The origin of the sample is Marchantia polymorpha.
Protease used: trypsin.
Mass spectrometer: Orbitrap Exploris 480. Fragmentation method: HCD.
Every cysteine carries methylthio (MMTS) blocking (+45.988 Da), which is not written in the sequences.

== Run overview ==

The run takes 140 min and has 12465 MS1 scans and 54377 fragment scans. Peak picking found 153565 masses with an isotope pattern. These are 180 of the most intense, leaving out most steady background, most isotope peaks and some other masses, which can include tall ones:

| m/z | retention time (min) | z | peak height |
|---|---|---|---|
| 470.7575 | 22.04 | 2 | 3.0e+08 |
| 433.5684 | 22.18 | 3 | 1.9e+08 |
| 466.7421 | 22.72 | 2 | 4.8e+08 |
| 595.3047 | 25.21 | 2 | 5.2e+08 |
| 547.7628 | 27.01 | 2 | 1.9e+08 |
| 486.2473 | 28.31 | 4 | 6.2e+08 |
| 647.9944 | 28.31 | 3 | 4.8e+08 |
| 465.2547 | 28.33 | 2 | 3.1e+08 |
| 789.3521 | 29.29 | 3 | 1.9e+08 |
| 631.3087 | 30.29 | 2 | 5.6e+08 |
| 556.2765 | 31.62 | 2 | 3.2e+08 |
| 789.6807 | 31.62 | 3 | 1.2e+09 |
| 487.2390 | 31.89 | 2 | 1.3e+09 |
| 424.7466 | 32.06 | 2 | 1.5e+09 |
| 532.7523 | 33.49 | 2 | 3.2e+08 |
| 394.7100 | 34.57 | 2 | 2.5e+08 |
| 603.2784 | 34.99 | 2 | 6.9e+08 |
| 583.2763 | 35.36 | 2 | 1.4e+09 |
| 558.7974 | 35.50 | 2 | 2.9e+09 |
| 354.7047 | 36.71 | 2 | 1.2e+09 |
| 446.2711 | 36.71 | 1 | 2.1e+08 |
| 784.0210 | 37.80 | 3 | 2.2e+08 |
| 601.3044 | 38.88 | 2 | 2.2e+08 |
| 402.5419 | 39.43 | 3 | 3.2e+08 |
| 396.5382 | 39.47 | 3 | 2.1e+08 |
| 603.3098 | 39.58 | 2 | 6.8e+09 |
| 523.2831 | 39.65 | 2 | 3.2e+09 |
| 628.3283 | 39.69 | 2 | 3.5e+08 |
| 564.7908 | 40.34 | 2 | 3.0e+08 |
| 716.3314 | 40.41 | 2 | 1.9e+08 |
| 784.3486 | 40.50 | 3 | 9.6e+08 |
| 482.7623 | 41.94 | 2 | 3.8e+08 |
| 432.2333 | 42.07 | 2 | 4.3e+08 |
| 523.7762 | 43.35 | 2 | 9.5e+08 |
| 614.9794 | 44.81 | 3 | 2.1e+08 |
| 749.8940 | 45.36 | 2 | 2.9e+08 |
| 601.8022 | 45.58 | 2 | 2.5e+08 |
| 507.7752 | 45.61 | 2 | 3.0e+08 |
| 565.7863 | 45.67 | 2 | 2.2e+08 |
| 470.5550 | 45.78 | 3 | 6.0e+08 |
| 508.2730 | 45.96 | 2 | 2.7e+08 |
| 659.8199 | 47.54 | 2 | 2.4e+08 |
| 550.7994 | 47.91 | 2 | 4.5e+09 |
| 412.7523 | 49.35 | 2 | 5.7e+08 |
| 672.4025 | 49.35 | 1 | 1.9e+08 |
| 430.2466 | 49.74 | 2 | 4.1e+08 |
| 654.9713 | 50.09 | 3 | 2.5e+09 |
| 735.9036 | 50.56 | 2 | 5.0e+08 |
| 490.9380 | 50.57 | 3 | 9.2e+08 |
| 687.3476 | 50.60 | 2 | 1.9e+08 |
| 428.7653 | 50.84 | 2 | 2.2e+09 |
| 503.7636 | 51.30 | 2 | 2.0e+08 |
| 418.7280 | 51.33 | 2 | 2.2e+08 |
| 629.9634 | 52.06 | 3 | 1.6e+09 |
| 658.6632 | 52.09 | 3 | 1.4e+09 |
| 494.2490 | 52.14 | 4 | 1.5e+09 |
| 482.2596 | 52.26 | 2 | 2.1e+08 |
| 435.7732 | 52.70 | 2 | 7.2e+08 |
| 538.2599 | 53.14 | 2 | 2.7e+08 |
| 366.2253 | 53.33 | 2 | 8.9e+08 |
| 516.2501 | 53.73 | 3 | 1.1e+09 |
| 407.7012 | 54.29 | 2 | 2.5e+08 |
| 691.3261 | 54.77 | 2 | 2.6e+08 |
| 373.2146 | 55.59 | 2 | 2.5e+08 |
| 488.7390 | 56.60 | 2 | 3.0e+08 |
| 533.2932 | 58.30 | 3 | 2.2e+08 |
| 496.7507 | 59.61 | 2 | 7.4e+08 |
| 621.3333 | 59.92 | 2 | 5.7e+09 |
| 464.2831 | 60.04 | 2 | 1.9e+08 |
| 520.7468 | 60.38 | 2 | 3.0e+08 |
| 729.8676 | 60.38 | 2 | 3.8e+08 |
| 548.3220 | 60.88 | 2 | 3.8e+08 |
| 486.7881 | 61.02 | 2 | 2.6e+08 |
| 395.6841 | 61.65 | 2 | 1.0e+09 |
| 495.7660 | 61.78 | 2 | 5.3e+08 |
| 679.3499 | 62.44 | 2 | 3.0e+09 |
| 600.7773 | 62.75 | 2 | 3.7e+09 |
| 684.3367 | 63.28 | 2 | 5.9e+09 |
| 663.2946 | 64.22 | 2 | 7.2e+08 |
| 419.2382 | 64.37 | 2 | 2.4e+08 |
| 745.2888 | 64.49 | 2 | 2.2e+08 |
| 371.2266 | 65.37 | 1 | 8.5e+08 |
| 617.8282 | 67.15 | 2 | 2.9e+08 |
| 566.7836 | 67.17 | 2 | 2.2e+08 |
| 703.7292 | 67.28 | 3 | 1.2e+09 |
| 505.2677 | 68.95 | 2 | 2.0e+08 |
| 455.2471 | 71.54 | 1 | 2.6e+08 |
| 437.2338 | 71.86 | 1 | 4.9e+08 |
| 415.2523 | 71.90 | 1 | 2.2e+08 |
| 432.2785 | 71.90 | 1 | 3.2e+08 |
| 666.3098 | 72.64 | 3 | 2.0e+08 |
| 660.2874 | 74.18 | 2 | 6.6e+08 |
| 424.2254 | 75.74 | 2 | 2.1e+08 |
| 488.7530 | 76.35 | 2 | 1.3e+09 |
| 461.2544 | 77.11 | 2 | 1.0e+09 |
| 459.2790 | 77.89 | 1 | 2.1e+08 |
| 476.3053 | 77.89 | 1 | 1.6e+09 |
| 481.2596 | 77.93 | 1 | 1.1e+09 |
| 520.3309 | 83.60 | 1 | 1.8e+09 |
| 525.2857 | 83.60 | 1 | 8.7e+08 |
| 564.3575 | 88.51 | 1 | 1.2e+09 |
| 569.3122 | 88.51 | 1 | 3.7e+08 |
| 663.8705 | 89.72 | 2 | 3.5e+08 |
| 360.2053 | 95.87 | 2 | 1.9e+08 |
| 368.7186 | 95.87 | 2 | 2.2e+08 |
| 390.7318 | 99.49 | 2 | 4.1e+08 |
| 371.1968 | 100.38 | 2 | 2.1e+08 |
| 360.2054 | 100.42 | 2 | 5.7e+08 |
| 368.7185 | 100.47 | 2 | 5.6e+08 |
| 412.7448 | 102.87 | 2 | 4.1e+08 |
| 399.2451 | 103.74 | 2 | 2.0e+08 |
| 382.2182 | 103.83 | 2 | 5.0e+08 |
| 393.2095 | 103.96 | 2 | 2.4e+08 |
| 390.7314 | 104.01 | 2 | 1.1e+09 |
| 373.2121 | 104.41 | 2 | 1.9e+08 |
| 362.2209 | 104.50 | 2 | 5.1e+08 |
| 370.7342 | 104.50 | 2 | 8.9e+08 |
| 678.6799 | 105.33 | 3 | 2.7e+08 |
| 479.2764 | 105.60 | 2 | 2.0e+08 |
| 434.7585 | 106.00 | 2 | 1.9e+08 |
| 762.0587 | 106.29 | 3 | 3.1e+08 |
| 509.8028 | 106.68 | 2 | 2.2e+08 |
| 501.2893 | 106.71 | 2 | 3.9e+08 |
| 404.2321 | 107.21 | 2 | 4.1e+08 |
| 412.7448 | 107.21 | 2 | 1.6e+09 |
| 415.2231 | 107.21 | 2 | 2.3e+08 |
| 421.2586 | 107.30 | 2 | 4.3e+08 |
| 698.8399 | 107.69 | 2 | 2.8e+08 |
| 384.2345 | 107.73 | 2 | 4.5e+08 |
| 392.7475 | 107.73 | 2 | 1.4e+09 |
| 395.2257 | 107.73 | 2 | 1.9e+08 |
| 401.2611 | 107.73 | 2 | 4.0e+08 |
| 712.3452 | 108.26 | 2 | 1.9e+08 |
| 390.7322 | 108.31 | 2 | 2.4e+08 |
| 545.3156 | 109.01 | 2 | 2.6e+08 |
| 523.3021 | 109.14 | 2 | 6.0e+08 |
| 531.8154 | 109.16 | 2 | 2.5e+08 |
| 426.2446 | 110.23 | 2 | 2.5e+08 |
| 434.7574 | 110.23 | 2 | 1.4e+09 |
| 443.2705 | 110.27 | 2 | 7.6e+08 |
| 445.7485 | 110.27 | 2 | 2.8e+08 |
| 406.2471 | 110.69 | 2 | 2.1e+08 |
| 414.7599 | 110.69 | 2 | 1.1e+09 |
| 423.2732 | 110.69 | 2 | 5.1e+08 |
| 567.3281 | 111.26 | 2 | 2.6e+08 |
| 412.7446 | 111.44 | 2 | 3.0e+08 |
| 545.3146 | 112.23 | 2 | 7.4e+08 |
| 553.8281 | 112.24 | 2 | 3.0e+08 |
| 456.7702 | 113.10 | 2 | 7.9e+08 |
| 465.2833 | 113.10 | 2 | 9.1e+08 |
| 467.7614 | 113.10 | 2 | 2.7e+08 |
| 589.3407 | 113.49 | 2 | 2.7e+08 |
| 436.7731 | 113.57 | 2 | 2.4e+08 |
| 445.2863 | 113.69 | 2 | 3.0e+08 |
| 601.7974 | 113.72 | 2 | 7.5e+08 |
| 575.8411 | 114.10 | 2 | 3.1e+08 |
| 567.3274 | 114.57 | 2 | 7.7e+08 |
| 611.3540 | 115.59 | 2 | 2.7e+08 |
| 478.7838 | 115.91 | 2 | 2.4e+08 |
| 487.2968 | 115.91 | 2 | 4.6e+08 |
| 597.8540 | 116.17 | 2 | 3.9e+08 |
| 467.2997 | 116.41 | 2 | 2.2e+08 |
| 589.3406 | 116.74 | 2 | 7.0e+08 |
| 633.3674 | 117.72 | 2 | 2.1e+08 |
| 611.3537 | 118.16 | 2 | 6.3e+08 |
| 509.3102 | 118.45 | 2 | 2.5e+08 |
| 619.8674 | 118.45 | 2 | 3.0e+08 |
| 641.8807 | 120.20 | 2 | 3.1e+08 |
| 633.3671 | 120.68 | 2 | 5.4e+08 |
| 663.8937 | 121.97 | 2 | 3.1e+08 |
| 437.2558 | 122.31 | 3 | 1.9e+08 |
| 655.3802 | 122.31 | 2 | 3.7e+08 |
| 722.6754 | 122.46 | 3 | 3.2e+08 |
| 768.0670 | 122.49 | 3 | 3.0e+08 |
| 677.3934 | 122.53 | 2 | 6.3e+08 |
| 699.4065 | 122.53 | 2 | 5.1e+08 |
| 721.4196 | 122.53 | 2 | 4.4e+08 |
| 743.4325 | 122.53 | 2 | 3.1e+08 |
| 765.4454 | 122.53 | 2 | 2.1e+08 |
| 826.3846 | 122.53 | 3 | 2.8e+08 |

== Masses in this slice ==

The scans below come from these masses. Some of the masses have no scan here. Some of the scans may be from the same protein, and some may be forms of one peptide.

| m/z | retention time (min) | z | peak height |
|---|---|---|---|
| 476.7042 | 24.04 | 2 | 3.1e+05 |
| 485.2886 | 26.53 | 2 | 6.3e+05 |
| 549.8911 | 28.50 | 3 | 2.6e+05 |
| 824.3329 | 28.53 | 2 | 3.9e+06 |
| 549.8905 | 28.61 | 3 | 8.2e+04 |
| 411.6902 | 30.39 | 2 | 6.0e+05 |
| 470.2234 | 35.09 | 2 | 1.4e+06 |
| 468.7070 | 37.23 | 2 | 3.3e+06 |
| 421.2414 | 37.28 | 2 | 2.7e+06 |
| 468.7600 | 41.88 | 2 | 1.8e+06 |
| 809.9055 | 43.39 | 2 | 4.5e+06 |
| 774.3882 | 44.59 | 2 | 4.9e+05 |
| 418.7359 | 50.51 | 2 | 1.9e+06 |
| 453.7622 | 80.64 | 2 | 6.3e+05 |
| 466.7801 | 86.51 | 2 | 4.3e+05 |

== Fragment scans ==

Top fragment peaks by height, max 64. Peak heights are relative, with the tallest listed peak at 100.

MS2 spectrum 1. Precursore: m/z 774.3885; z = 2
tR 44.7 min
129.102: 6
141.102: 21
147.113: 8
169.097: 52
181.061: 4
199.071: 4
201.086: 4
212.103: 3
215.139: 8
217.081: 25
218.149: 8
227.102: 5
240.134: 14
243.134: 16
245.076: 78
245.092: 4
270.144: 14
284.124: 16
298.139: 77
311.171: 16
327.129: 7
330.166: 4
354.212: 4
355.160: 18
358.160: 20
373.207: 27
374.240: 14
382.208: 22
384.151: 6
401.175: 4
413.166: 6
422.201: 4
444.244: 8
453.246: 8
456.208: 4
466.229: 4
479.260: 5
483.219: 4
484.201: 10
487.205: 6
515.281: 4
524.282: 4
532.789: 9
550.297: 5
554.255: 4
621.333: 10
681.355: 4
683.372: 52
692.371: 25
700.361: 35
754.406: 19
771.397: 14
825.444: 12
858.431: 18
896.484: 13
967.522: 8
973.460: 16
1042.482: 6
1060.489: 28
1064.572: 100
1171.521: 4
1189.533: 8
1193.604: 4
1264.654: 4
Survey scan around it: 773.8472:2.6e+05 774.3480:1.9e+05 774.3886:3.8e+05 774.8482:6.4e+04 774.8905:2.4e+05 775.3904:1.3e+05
Peak assignments: 147.11 y1 +K; 373.21 y3 +PE; 444.24 y4 +A; 515.28 y5 +A; 683.37 y7 +PA; 754.41 y8 +A; 825.44 y9 +A; 896.48 y10 +A; 967.52 y11 +A; 1064.57 y12 +P; 532.79 y12++; 1193.60 y13 +E; 1264.65 y14 +A; 681.36 y15++ +P; 284.12 b3 +DAP; 355.16 b4 +A; 484.20 b5 +E; 129.10 y1-H2O; 456.21 a5; 240.13 internal APA; 298.14 internal PAE; 311.17 internal PAAA; 382.21 internal PAAAA; 466.23 internal PAEPA; 479.26 internal PAAAAP
Possible peptides:
  DAPAEPAAAAPAAAPEK: 99%

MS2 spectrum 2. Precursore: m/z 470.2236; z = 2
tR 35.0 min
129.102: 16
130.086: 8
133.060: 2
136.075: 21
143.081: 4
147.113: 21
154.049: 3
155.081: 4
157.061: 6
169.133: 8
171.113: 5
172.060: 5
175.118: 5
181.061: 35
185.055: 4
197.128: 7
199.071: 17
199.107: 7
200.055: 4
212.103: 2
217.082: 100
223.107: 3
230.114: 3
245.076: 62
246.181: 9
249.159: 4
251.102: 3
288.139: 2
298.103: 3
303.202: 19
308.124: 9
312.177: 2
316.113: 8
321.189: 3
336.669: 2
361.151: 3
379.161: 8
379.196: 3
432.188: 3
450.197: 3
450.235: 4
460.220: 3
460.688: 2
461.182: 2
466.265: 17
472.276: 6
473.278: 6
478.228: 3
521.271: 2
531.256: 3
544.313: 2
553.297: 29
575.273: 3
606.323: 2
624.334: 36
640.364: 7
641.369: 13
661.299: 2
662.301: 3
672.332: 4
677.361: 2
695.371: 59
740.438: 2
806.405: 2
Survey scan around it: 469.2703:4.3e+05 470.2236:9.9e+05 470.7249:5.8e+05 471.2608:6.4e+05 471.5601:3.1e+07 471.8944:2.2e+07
Peak assignments: 147.11 y1 +K; 246.18 y2 +V; 303.20 y3 +G; 466.27 y4 +Y; 553.30 y5 +S; 624.33 y6 +A; 695.37 y7 +A; 245.08 b2 +DE; 316.11 b3 +A; 129.10 y1-H2O; 130.09 y1-NH3; 606.32 y6-H2O; 677.36 y7-H2O; 806.41 y8-H2O; 298.10 b3-H2O; 217.08 a2; 143.08 internal AA; 212.10 internal AAS-H2O; 223.11 internal SY-CO; 230.11 internal AAS; 251.10 internal SY; 308.12 internal SYG; 379.16 internal ASYG; 136.08 imm(Y)
Possible peptides:
  DEAASYGVK: 99%

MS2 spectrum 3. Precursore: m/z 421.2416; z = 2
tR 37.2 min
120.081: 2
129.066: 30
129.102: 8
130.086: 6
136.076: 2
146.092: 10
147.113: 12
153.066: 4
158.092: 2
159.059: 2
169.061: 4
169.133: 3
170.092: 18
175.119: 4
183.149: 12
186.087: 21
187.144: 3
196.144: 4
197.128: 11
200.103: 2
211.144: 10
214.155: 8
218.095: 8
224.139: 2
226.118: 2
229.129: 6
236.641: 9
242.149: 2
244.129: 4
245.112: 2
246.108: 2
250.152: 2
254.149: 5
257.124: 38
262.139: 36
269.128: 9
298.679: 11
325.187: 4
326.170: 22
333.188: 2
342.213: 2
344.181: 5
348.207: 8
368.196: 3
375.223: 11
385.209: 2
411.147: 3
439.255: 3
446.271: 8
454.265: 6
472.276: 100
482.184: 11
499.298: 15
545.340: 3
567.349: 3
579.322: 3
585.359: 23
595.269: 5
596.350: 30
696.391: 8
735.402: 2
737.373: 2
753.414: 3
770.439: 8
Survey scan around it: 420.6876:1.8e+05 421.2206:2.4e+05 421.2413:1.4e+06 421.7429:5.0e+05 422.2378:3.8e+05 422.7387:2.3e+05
Peak assignments: 147.11 y1 +K; 262.14 y2 +D; 375.22 y3 +L; 472.28 y4 +P; 236.64 y4++; 585.36 y5 +I; 770.44 y7 +GQ; 129.07 b2 +AG; 257.12 b3 +Q; 129.10 y1-H2O; 130.09 y1-NH3; 244.13 y2-H2O; 245.11 y2-NH3; 454.27 y4-H2O; 567.35 y5-H2O; 696.39 y6-NH3; 348.21 y6-H2O++; 753.41 y7-NH3; 229.13 a3; 158.09 internal GQ-CO; 183.15 internal IP-CO; 186.09 internal GQ; 211.14 internal IP; 214.16 internal QI-CO; 242.15 internal QI; 326.17 internal PLD; 439.26 internal IPLD
Possible peptides:
  AGQIPLDK: 99%

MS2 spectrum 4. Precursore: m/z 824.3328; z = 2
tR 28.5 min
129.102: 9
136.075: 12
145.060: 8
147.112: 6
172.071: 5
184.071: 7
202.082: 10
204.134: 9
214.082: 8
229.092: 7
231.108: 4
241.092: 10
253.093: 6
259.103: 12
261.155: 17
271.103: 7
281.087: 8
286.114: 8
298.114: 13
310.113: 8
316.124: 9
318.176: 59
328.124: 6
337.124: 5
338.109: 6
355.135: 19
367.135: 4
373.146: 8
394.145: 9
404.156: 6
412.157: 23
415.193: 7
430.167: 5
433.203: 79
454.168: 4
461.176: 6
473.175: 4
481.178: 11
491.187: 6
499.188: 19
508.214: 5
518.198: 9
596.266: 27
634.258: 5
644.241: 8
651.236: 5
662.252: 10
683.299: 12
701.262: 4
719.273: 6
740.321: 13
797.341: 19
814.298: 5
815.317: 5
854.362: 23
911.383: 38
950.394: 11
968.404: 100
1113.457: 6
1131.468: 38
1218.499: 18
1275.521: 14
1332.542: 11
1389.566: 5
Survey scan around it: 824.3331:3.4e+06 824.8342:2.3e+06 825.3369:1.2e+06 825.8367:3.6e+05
Peak assignments: 147.11 y1 +K; 204.13 y2 +G; 261.16 y3 +G; 318.18 y4 +G; 433.20 y5 +N[Deamidated]; 596.27 y6 +Y; 683.30 y7 +S; 740.32 y8 +G; 797.34 y9 +G; 854.36 y10 +G; 911.38 y11 +G; 968.40 y12 +G; 1131.47 y13 +Y; 1218.50 y14 +S; 1275.52 y15 +G; 1332.54 y16 +G; 1389.57 y17 +G; 145.06 b2 +SG; 202.08 b3 +G; 259.10 b4 +G; 316.12 b5 +G; 373.15 b6 +G; 430.17 b7 +G; 129.10 y1-H2O; 950.39 y12-H2O; 1113.46 y13-H2O; 184.07 b3-H2O; 241.09 b4-H2O; 298.11 b5-H2O; 355.14 b6-H2O; 412.16 b7-H2O; 499.19 b8-H2O; 662.25 b9-H2O; 719.27 b10-H2O; 231.11 a4; 172.07 internal GGG; 229.09 internal GGGG; 136.08 imm(Y)
Possible peptides:
  SGGGGGGSYGGGGGSYN[Deamidated]GGGK: 99%

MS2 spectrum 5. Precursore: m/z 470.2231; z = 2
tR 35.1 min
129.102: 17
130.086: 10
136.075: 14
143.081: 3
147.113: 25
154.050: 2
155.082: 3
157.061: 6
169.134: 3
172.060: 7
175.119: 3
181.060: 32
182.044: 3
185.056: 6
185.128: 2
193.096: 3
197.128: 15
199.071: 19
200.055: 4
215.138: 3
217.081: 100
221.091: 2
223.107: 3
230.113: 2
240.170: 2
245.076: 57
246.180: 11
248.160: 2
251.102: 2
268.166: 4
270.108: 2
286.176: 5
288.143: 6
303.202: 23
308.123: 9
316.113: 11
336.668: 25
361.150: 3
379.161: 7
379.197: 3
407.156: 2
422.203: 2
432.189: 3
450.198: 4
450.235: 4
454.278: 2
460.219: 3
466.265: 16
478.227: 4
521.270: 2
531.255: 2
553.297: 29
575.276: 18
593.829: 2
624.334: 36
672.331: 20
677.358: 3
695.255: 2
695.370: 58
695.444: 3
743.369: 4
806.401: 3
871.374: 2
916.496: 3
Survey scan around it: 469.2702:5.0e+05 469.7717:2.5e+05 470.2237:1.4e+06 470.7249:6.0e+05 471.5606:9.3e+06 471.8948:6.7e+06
The same precursor as scan 2 and at about the same time. Shared peaks include scan 2's b3, y1, y2, y3, y4, y5, y6 and y7.
Peak assignments: 147.11 y1 +K; 246.18 y2 +V; 303.20 y3 +G; 466.27 y4 +Y; 553.30 y5 +S; 624.33 y6 +A; 695.37 y7 +A; 245.08 b2 +DE; 316.11 b3 +A; 129.10 y1-H2O; 130.09 y1-NH3; 286.18 y3-NH3; 677.36 y7-H2O; 806.40 y8-H2O; 217.08 a2; 143.08 internal AA; 193.10 internal YG-CO; 221.09 internal YG; 223.11 internal SY-CO; 230.11 internal AAS; 251.10 internal SY; 308.12 internal SYG; 379.16 internal ASYG; 136.08 imm(Y)
Possible peptides:
  DEAASYGVK: 99%

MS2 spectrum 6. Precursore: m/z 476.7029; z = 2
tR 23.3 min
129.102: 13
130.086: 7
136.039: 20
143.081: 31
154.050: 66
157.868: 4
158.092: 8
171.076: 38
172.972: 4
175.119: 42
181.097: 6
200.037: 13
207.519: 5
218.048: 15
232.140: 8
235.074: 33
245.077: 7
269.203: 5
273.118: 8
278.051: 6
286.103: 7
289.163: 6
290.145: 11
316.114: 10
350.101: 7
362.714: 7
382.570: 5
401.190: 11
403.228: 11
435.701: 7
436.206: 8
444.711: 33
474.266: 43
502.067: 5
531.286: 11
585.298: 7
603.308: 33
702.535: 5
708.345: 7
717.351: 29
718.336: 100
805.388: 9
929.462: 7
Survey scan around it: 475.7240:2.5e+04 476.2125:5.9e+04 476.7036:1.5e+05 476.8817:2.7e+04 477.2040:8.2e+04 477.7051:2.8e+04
Peak assignments: 175.12 y1 +R; 290.15 y2 +D; 403.23 y3 +I; 474.27 y4 +A; 603.31 y5 +E; 718.34 y6 +D; 235.07 b2 +SM[Oxidation]; 350.10 b3 +D; 158.09 y1-NH3; 273.12 y2-NH3; 585.30 y5-H2O; 171.08 b2-CH4SO; 286.10 b3-CH4SO; 245.08 internal DE; 316.11 internal DEA
Possible peptides:
  SM[Oxidation]DEAIDR: 99%

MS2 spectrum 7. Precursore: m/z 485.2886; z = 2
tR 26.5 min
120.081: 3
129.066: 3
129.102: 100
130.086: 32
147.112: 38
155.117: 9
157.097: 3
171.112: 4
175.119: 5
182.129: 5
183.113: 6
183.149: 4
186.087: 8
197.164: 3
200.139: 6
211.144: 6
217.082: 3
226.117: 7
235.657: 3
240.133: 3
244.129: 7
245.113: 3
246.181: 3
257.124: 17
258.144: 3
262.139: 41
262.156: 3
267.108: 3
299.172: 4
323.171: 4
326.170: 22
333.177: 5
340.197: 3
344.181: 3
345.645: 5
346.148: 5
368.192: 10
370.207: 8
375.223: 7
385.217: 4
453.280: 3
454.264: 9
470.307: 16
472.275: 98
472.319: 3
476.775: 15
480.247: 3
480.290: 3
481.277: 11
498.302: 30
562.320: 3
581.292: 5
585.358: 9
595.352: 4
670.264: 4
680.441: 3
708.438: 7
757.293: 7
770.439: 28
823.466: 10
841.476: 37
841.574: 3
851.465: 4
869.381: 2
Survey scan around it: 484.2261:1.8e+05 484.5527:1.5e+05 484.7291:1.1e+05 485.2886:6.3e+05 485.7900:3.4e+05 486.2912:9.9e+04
Relative to scan 3, the neutral mass is about 128.09 Da heavier. Recurring here: scan 3's y1, y2, y3, y4, y5 and y7. Moved by the same mass: that scan's b3 to 385.22 (b4 here).
Peak assignments: 147.11 y1 +K; 262.14 y2 +D; 375.22 y3 +L; 472.28 y4 +P; 585.36 y5 +I; 770.44 y7 +GQ; 841.48 y8 +A; 200.14 b2 +KA; 385.22 b4 +GQ; 498.30 b5 +I; 595.35 b6 +P; 708.44 b7 +L; 823.47 b8 +D; 129.10 y1-H2O; 130.09 y1-NH3; 244.13 y2-H2O; 245.11 y2-NH3; 454.26 y4-H2O; 182.13 b2-H2O; 183.11 b2-NH3; 240.13 b3-NH3; 368.19 b4-NH3; 480.29 b5-H2O; 481.28 b5-NH3; 470.31 a5; 680.44 a7; 476.78 prec-NH3++; 129.07 internal AG; 183.15 internal IP-CO; 186.09 internal GQ; 211.14 internal IP; 257.12 internal AGQ; 299.17 internal GQI; 326.17 internal PLD; 370.21 internal AGQI
Possible peptides:
  KAGQIPLDK: 99%

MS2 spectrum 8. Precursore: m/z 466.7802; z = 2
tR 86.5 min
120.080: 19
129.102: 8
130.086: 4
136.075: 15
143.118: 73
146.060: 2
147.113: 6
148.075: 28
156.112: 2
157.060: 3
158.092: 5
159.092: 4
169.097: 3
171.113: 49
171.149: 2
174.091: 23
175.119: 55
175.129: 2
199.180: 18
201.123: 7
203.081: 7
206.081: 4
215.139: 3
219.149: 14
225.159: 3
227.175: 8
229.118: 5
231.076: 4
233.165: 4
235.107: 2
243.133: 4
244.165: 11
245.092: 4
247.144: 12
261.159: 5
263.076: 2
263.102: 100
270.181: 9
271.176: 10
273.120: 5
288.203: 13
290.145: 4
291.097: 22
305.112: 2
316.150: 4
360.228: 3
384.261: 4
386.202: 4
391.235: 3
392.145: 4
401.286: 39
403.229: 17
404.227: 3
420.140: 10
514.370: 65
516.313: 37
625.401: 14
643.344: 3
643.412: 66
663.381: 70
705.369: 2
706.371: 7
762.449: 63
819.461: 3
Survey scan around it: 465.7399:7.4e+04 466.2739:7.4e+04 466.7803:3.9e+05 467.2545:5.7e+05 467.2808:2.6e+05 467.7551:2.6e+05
Peak assignments: 175.12 y1 +R; 290.15 y2 +D; 403.23 y3 +L; 516.31 y4 +L; 663.38 y5 +F; 762.45 y6 +V; 171.11 b2 +AV; 270.18 b3 +V; 643.41 b6 +FLL; 158.09 y1-NH3; 273.12 y2-NH3; 386.20 y3-NH3; 625.40 b6-H2O; 143.12 a2; 199.18 internal LL-CO; 201.12 internal LD-CO; 219.15 internal VF-CO; 227.18 internal LL; 229.12 internal LD; 233.17 internal FL-CO; 247.14 internal VF; 261.16 internal FL; 360.23 internal VFL; 120.08 imm(F)
Possible peptides:
  AVVFLLDR: 99%

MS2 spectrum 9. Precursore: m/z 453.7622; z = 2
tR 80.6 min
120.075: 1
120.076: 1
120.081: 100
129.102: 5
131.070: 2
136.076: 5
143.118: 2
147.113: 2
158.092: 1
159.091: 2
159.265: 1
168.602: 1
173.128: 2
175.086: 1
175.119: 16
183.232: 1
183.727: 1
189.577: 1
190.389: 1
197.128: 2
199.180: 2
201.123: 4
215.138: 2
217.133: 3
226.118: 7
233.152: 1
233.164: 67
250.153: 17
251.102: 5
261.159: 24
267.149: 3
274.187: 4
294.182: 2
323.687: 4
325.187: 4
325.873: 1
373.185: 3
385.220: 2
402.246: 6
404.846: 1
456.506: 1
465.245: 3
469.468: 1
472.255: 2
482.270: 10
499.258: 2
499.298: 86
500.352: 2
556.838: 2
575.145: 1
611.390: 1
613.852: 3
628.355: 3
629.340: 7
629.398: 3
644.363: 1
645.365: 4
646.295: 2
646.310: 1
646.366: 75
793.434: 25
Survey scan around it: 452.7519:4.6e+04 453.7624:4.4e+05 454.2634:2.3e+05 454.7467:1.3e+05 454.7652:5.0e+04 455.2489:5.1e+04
Peak assignments: 175.12 y1 +R; 274.19 y2 +V; 402.25 y3 +Q; 499.30 y4 +P; 250.15 y4++; 646.37 y5 +F; 323.69 y5++; 793.43 y6 +F; 261.16 b2 +LF; 158.09 y1-NH3; 385.22 y3-NH3; 482.27 y4-NH3; 629.34 y5-NH3; 233.16 a2; 226.12 internal PQ; 325.19 internal PQV; 373.19 internal FPQ; 472.26 internal FPQV; 120.08 imm(F)
Possible peptides:
  LFFPQVR: 95%

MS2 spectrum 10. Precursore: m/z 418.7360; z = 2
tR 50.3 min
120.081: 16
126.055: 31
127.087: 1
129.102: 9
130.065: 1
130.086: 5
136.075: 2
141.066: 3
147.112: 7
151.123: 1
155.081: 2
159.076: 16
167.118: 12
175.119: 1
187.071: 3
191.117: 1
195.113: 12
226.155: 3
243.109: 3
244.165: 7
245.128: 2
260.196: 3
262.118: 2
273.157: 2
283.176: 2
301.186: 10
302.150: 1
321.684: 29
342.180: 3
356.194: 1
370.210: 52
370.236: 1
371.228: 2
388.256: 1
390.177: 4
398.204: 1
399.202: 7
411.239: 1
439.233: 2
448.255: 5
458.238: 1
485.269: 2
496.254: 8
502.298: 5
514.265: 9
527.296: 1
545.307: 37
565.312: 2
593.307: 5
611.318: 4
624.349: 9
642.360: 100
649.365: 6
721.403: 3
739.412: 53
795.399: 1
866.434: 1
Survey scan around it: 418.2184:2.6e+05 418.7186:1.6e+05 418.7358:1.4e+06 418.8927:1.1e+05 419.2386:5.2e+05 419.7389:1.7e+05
Peak assignments: 147.11 y1 +K; 244.17 y2 +P; 301.19 y3 +G; 448.26 y4 +F; 545.31 y5 +P; 273.16 y5++; 642.36 y6 +P; 321.68 y6++; 739.41 y7 +P; 370.21 y7++; 195.11 b2 +PP; 593.31 b6; 129.10 y1-H2O; 130.09 y1-NH3; 226.16 y2-H2O; 283.18 y3-H2O; 167.12 a2; 565.31 a6; 127.09 internal GP-CO; 155.08 internal GP; 245.13 internal PF; 302.15 internal PFG; 342.18 internal PPF; 399.20 internal PPFG; 439.23 internal PPPF; 496.25 internal PPPFG; 120.08 imm(F)
Possible peptides:
  PPPPFGPK: 99%

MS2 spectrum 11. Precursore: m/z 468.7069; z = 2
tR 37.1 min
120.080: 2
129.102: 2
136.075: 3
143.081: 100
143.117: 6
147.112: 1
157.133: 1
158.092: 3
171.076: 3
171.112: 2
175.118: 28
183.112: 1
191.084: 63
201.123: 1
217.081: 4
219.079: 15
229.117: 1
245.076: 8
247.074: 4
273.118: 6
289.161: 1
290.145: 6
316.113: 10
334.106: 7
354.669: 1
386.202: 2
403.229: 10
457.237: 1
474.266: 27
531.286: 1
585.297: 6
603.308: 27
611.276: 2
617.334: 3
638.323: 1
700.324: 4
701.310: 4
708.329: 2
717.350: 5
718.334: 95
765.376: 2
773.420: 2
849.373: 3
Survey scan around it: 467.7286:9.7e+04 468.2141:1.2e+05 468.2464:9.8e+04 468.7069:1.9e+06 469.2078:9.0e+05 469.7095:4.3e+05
Compared with scan 6, the neutral mass is about 15.99 Da lighter. Shared peaks include scan 6's y1, y2, y3, y4, y5 and y6. Shifted by that mass: scan 6's b2 to 219.08, b3 to 334.11.
Peak assignments: 175.12 y1 +R; 290.15 y2 +D; 403.23 y3 +I; 474.27 y4 +A; 603.31 y5 +E; 718.33 y6 +D; 849.37 y7 +M; 219.08 b2 +SM; 334.11 b3 +D; 158.09 y1-NH3; 273.12 y2-NH3; 386.20 y3-NH3; 457.24 y4-NH3; 585.30 y5-H2O; 700.32 y6-H2O; 701.31 y6-NH3; 191.08 a2; 201.12 internal ID-CO; 217.08 internal DE-CO; 229.12 internal ID; 245.08 internal DE; 247.07 internal MD; 316.11 internal DEA
Possible peptides:
  SMDEAIDR: 99%

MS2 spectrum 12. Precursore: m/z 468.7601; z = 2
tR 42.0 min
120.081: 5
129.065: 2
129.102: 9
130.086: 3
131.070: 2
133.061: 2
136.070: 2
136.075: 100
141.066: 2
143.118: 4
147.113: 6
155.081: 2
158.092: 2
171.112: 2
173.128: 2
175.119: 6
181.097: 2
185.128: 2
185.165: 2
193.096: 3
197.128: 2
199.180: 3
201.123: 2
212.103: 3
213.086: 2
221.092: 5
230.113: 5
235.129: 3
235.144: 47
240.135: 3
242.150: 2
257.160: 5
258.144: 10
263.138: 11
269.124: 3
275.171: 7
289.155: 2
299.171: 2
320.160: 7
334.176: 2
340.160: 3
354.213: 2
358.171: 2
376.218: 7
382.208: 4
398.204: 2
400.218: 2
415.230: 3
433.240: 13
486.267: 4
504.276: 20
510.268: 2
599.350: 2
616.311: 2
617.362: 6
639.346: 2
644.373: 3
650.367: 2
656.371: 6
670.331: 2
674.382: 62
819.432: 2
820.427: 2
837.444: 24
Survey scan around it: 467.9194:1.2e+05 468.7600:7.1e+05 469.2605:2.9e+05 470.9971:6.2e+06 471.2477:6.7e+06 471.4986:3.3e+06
Peak assignments: 147.11 y1 +K; 275.17 y2 +Q; 376.22 y3 +T; 617.36 y6 +LAG; 674.38 y7 +G; 837.44 y8 +Y; 263.14 b2 +VY; 320.16 b3 +G; 433.24 b4 +L; 504.28 b5 +A; 129.10 y1-H2O; 130.09 y1-NH3; 257.16 y2-H2O; 258.14 y2-NH3; 599.35 y6-H2O; 656.37 y7-H2O; 819.43 y8-H2O; 415.23 b4-H2O; 486.27 b5-H2O; 235.14 a2; 129.07 internal AG; 143.12 internal GL-CO; 171.11 internal GL; 185.13 internal LA; 193.10 internal YG-CO; 212.10 internal TQ-H2O; 221.09 internal YG; 230.11 internal TQ; 242.15 internal GLA; 299.17 internal GLAG; 334.18 internal YGL; 358.17 internal AGTQ; 136.08 imm(Y)
Possible peptides:
  VYGLAGTQK: 99%

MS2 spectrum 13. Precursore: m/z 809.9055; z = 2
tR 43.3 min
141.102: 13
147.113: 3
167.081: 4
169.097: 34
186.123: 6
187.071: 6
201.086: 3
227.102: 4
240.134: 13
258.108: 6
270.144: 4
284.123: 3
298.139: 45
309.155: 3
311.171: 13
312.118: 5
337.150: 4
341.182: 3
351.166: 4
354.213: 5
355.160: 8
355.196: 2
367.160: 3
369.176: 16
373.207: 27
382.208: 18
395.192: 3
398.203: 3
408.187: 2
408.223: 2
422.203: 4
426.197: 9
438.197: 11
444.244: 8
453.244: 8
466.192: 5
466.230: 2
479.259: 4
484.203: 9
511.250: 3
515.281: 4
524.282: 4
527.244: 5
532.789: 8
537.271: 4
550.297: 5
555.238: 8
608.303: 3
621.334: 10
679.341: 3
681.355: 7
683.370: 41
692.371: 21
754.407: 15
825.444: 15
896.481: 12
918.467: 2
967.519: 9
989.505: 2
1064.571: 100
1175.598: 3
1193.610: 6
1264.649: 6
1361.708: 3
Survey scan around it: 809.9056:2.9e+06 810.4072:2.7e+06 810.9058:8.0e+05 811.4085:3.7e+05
Against scan 1, the neutral mass is about 71.03 Da heavier. Recurring here: scan 1's y9, y10, y11, y12, y12++, y13, y14 and y15++. Shifted by that mass: scan 1's b3 to 355.16 (b4 here), b4 to 426.20 (b5 here), b5 to 555.24 (b6 here).
Peak assignments: 147.11 y1 +K; 373.21 y3 +PE; 444.24 y4 +A; 515.28 y5 +A; 683.37 y7 +PA; 754.41 y8 +A; 825.44 y9 +A; 896.48 y10 +A; 967.52 y11 +A; 1064.57 y12 +P; 532.79 y12++; 1193.61 y13 +E; 1264.65 y14 +A; 1361.71 y15 +P; 681.36 y15++; 187.07 b2 +AD; 258.11 b3 +A; 355.16 b4 +P; 426.20 b5 +A; 555.24 b6 +E; 355.20 y3-H2O; 1175.60 y13-H2O; 337.15 b4-H2O; 408.19 b5-H2O; 398.20 a5; 527.24 a6; 141.10 internal AP-CO; 169.10 internal AP; 201.09 internal AE; 227.10 internal EP; 240.13 internal APA; 284.12 internal DAP; 298.14 internal PAE; 311.17 internal PAAA; 369.18 internal APAE; 382.21 internal PAAAA; 395.19 internal PAEP; 408.22 internal PAAAP; 466.23 internal PAEPA; 479.26 internal PAAAAP
Possible peptides:
  ADAPAEPAAAAPAAAPEK: 99%

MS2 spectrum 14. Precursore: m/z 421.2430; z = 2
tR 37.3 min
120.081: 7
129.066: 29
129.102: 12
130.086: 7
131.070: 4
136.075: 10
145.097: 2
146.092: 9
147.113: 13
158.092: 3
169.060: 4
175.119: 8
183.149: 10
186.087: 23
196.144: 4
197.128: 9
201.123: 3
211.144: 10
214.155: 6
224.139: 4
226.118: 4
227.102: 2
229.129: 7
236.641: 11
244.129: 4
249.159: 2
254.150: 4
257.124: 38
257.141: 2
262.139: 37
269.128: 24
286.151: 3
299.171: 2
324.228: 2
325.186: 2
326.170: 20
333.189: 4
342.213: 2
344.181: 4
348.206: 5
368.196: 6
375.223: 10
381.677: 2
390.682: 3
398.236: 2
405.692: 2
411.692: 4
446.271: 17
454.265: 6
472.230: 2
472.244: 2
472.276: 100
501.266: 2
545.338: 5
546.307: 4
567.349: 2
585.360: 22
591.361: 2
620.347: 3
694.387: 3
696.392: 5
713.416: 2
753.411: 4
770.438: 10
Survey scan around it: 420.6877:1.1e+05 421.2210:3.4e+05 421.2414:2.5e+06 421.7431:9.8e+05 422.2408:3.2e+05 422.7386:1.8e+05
The same precursor as scan 3 and at about the same time. Recurring here: scan 3's b3, y1, y2, y3, y4, y4++, y5 and y7.
Peak assignments: 147.11 y1 +K; 262.14 y2 +D; 375.22 y3 +L; 472.28 y4 +P; 236.64 y4++; 585.36 y5 +I; 713.42 y6 +Q; 770.44 y7 +G; 129.07 b2 +AG; 257.12 b3 +Q; 129.10 y1-H2O; 130.09 y1-NH3; 244.13 y2-H2O; 454.27 y4-H2O; 567.35 y5-H2O; 696.39 y6-NH3; 348.21 y6-H2O++; 753.41 y7-NH3; 229.13 a3; 158.09 internal GQ-CO; 183.15 internal IP-CO; 186.09 internal GQ; 211.14 internal IP; 299.17 internal GQI; 324.23 internal IPL; 326.17 internal PLD
Possible peptides:
  AGQIPLDK: 99%

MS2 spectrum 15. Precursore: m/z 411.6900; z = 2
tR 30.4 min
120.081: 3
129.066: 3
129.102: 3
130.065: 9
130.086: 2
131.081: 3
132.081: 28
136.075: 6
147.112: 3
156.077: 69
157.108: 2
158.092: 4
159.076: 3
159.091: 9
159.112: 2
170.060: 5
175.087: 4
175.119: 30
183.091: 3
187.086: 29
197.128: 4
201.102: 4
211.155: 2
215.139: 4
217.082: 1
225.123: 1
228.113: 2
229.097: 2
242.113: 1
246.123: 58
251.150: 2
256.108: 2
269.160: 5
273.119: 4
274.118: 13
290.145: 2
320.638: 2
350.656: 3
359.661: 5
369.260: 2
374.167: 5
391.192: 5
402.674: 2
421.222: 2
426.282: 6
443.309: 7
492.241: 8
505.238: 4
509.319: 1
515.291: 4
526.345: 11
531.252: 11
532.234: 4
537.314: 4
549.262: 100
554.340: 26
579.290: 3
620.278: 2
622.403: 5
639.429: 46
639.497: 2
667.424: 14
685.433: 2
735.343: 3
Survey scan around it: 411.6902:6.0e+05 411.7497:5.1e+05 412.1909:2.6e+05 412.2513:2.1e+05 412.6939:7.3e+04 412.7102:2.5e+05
Peak assignments: 175.12 y1 +R; 290.15 y2 +D; 391.19 y3 +T; 492.24 y4 +T; 549.26 y5 +G; 735.34 y6 +W; 274.12 b2 +SW; 157.11 y1-H2O; 158.09 y1-NH3; 273.12 y2-NH3; 374.17 y3-NH3; 531.25 y5-H2O; 532.23 y5-NH3; 359.66 y6-NH3++; 256.11 b2-H2O; 246.12 a2; 131.08 internal GT-CO; 159.08 internal GT; 217.08 internal TD; 159.09 imm(W)
Possible peptides:
  SWGTTDR: 99%

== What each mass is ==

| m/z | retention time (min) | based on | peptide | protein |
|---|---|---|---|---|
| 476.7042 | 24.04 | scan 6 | SM[Oxidation]DEAIDR | Uncharacterized protein (A0A176VMH6) |
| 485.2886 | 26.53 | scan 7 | KAGQIPLDK | VWFA domain-containing protein (A0AAF6BC13) |
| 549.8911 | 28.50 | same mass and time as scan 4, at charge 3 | SGGGGGGSYGGGGGSYN[Deamidated]GGGK | Uncharacterized protein (A0A176VMH6) |
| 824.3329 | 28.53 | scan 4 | SGGGGGGSYGGGGGSYN[Deamidated]GGGK | Uncharacterized protein (A0A176VMH6) |
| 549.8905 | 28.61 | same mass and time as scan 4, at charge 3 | SGGGGGGSYGGGGGSYN[Deamidated]GGGK | Uncharacterized protein (A0A176VMH6) |
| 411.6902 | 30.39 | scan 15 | SWGTTDR | Uncharacterized protein (A0A176VMH6) |
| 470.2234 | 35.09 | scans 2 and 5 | DEAASYGVK | VWFA domain-containing protein (A0AAF6BC13) |
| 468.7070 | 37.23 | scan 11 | SMDEAIDR | Uncharacterized protein (A0A176VMH6) |
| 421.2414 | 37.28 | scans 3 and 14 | AGQIPLDK | VWFA domain-containing protein (A0AAF6BC13) |
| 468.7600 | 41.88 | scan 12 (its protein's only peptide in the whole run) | VYGLAGTQK | ABC transporter domain-containing protein (A0A176VC73) (rests on one peptide) |
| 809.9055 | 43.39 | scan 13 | ADAPAEPAAAAPAAAPEK | Uncharacterized protein (A0A176VDL0) |
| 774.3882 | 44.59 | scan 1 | DAPAEPAAAAPAAAPEK | Uncharacterized protein (A0A176VDL0) |
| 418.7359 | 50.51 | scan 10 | PPPPFGPK | Uncharacterized protein (A0A176VDL0) |
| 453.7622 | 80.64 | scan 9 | LFFPQVR | VWFA domain-containing protein (A0AAF6BC13) |
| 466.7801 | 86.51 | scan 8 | AVVFLLDR | VWFA domain-containing protein (A0AAF6BC13) |

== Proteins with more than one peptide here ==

- Scans 1, 10 and 13: 3 peptides of Uncharacterized protein (AXG93_2899s1030, A0A176VDL0). These scans cover residues 46-63 and 66-73 of its 132 residues.
- Scans 2, 3, 5, 7, 8, 9 and 14: 5 peptides of VWFA domain-containing protein (Mp_4g20620, A0AAF6BC13). These scans cover residues 172-180, 200-206, 352-359 and 597-605 of its 773 residues.
- Scans 4, 6, 11 and 15: 3 peptides of Uncharacterized protein (AXG93_1175s1590, A0A176VMH6). These scans cover residues 15-21, 104-111 and 131-151 of its 304 residues.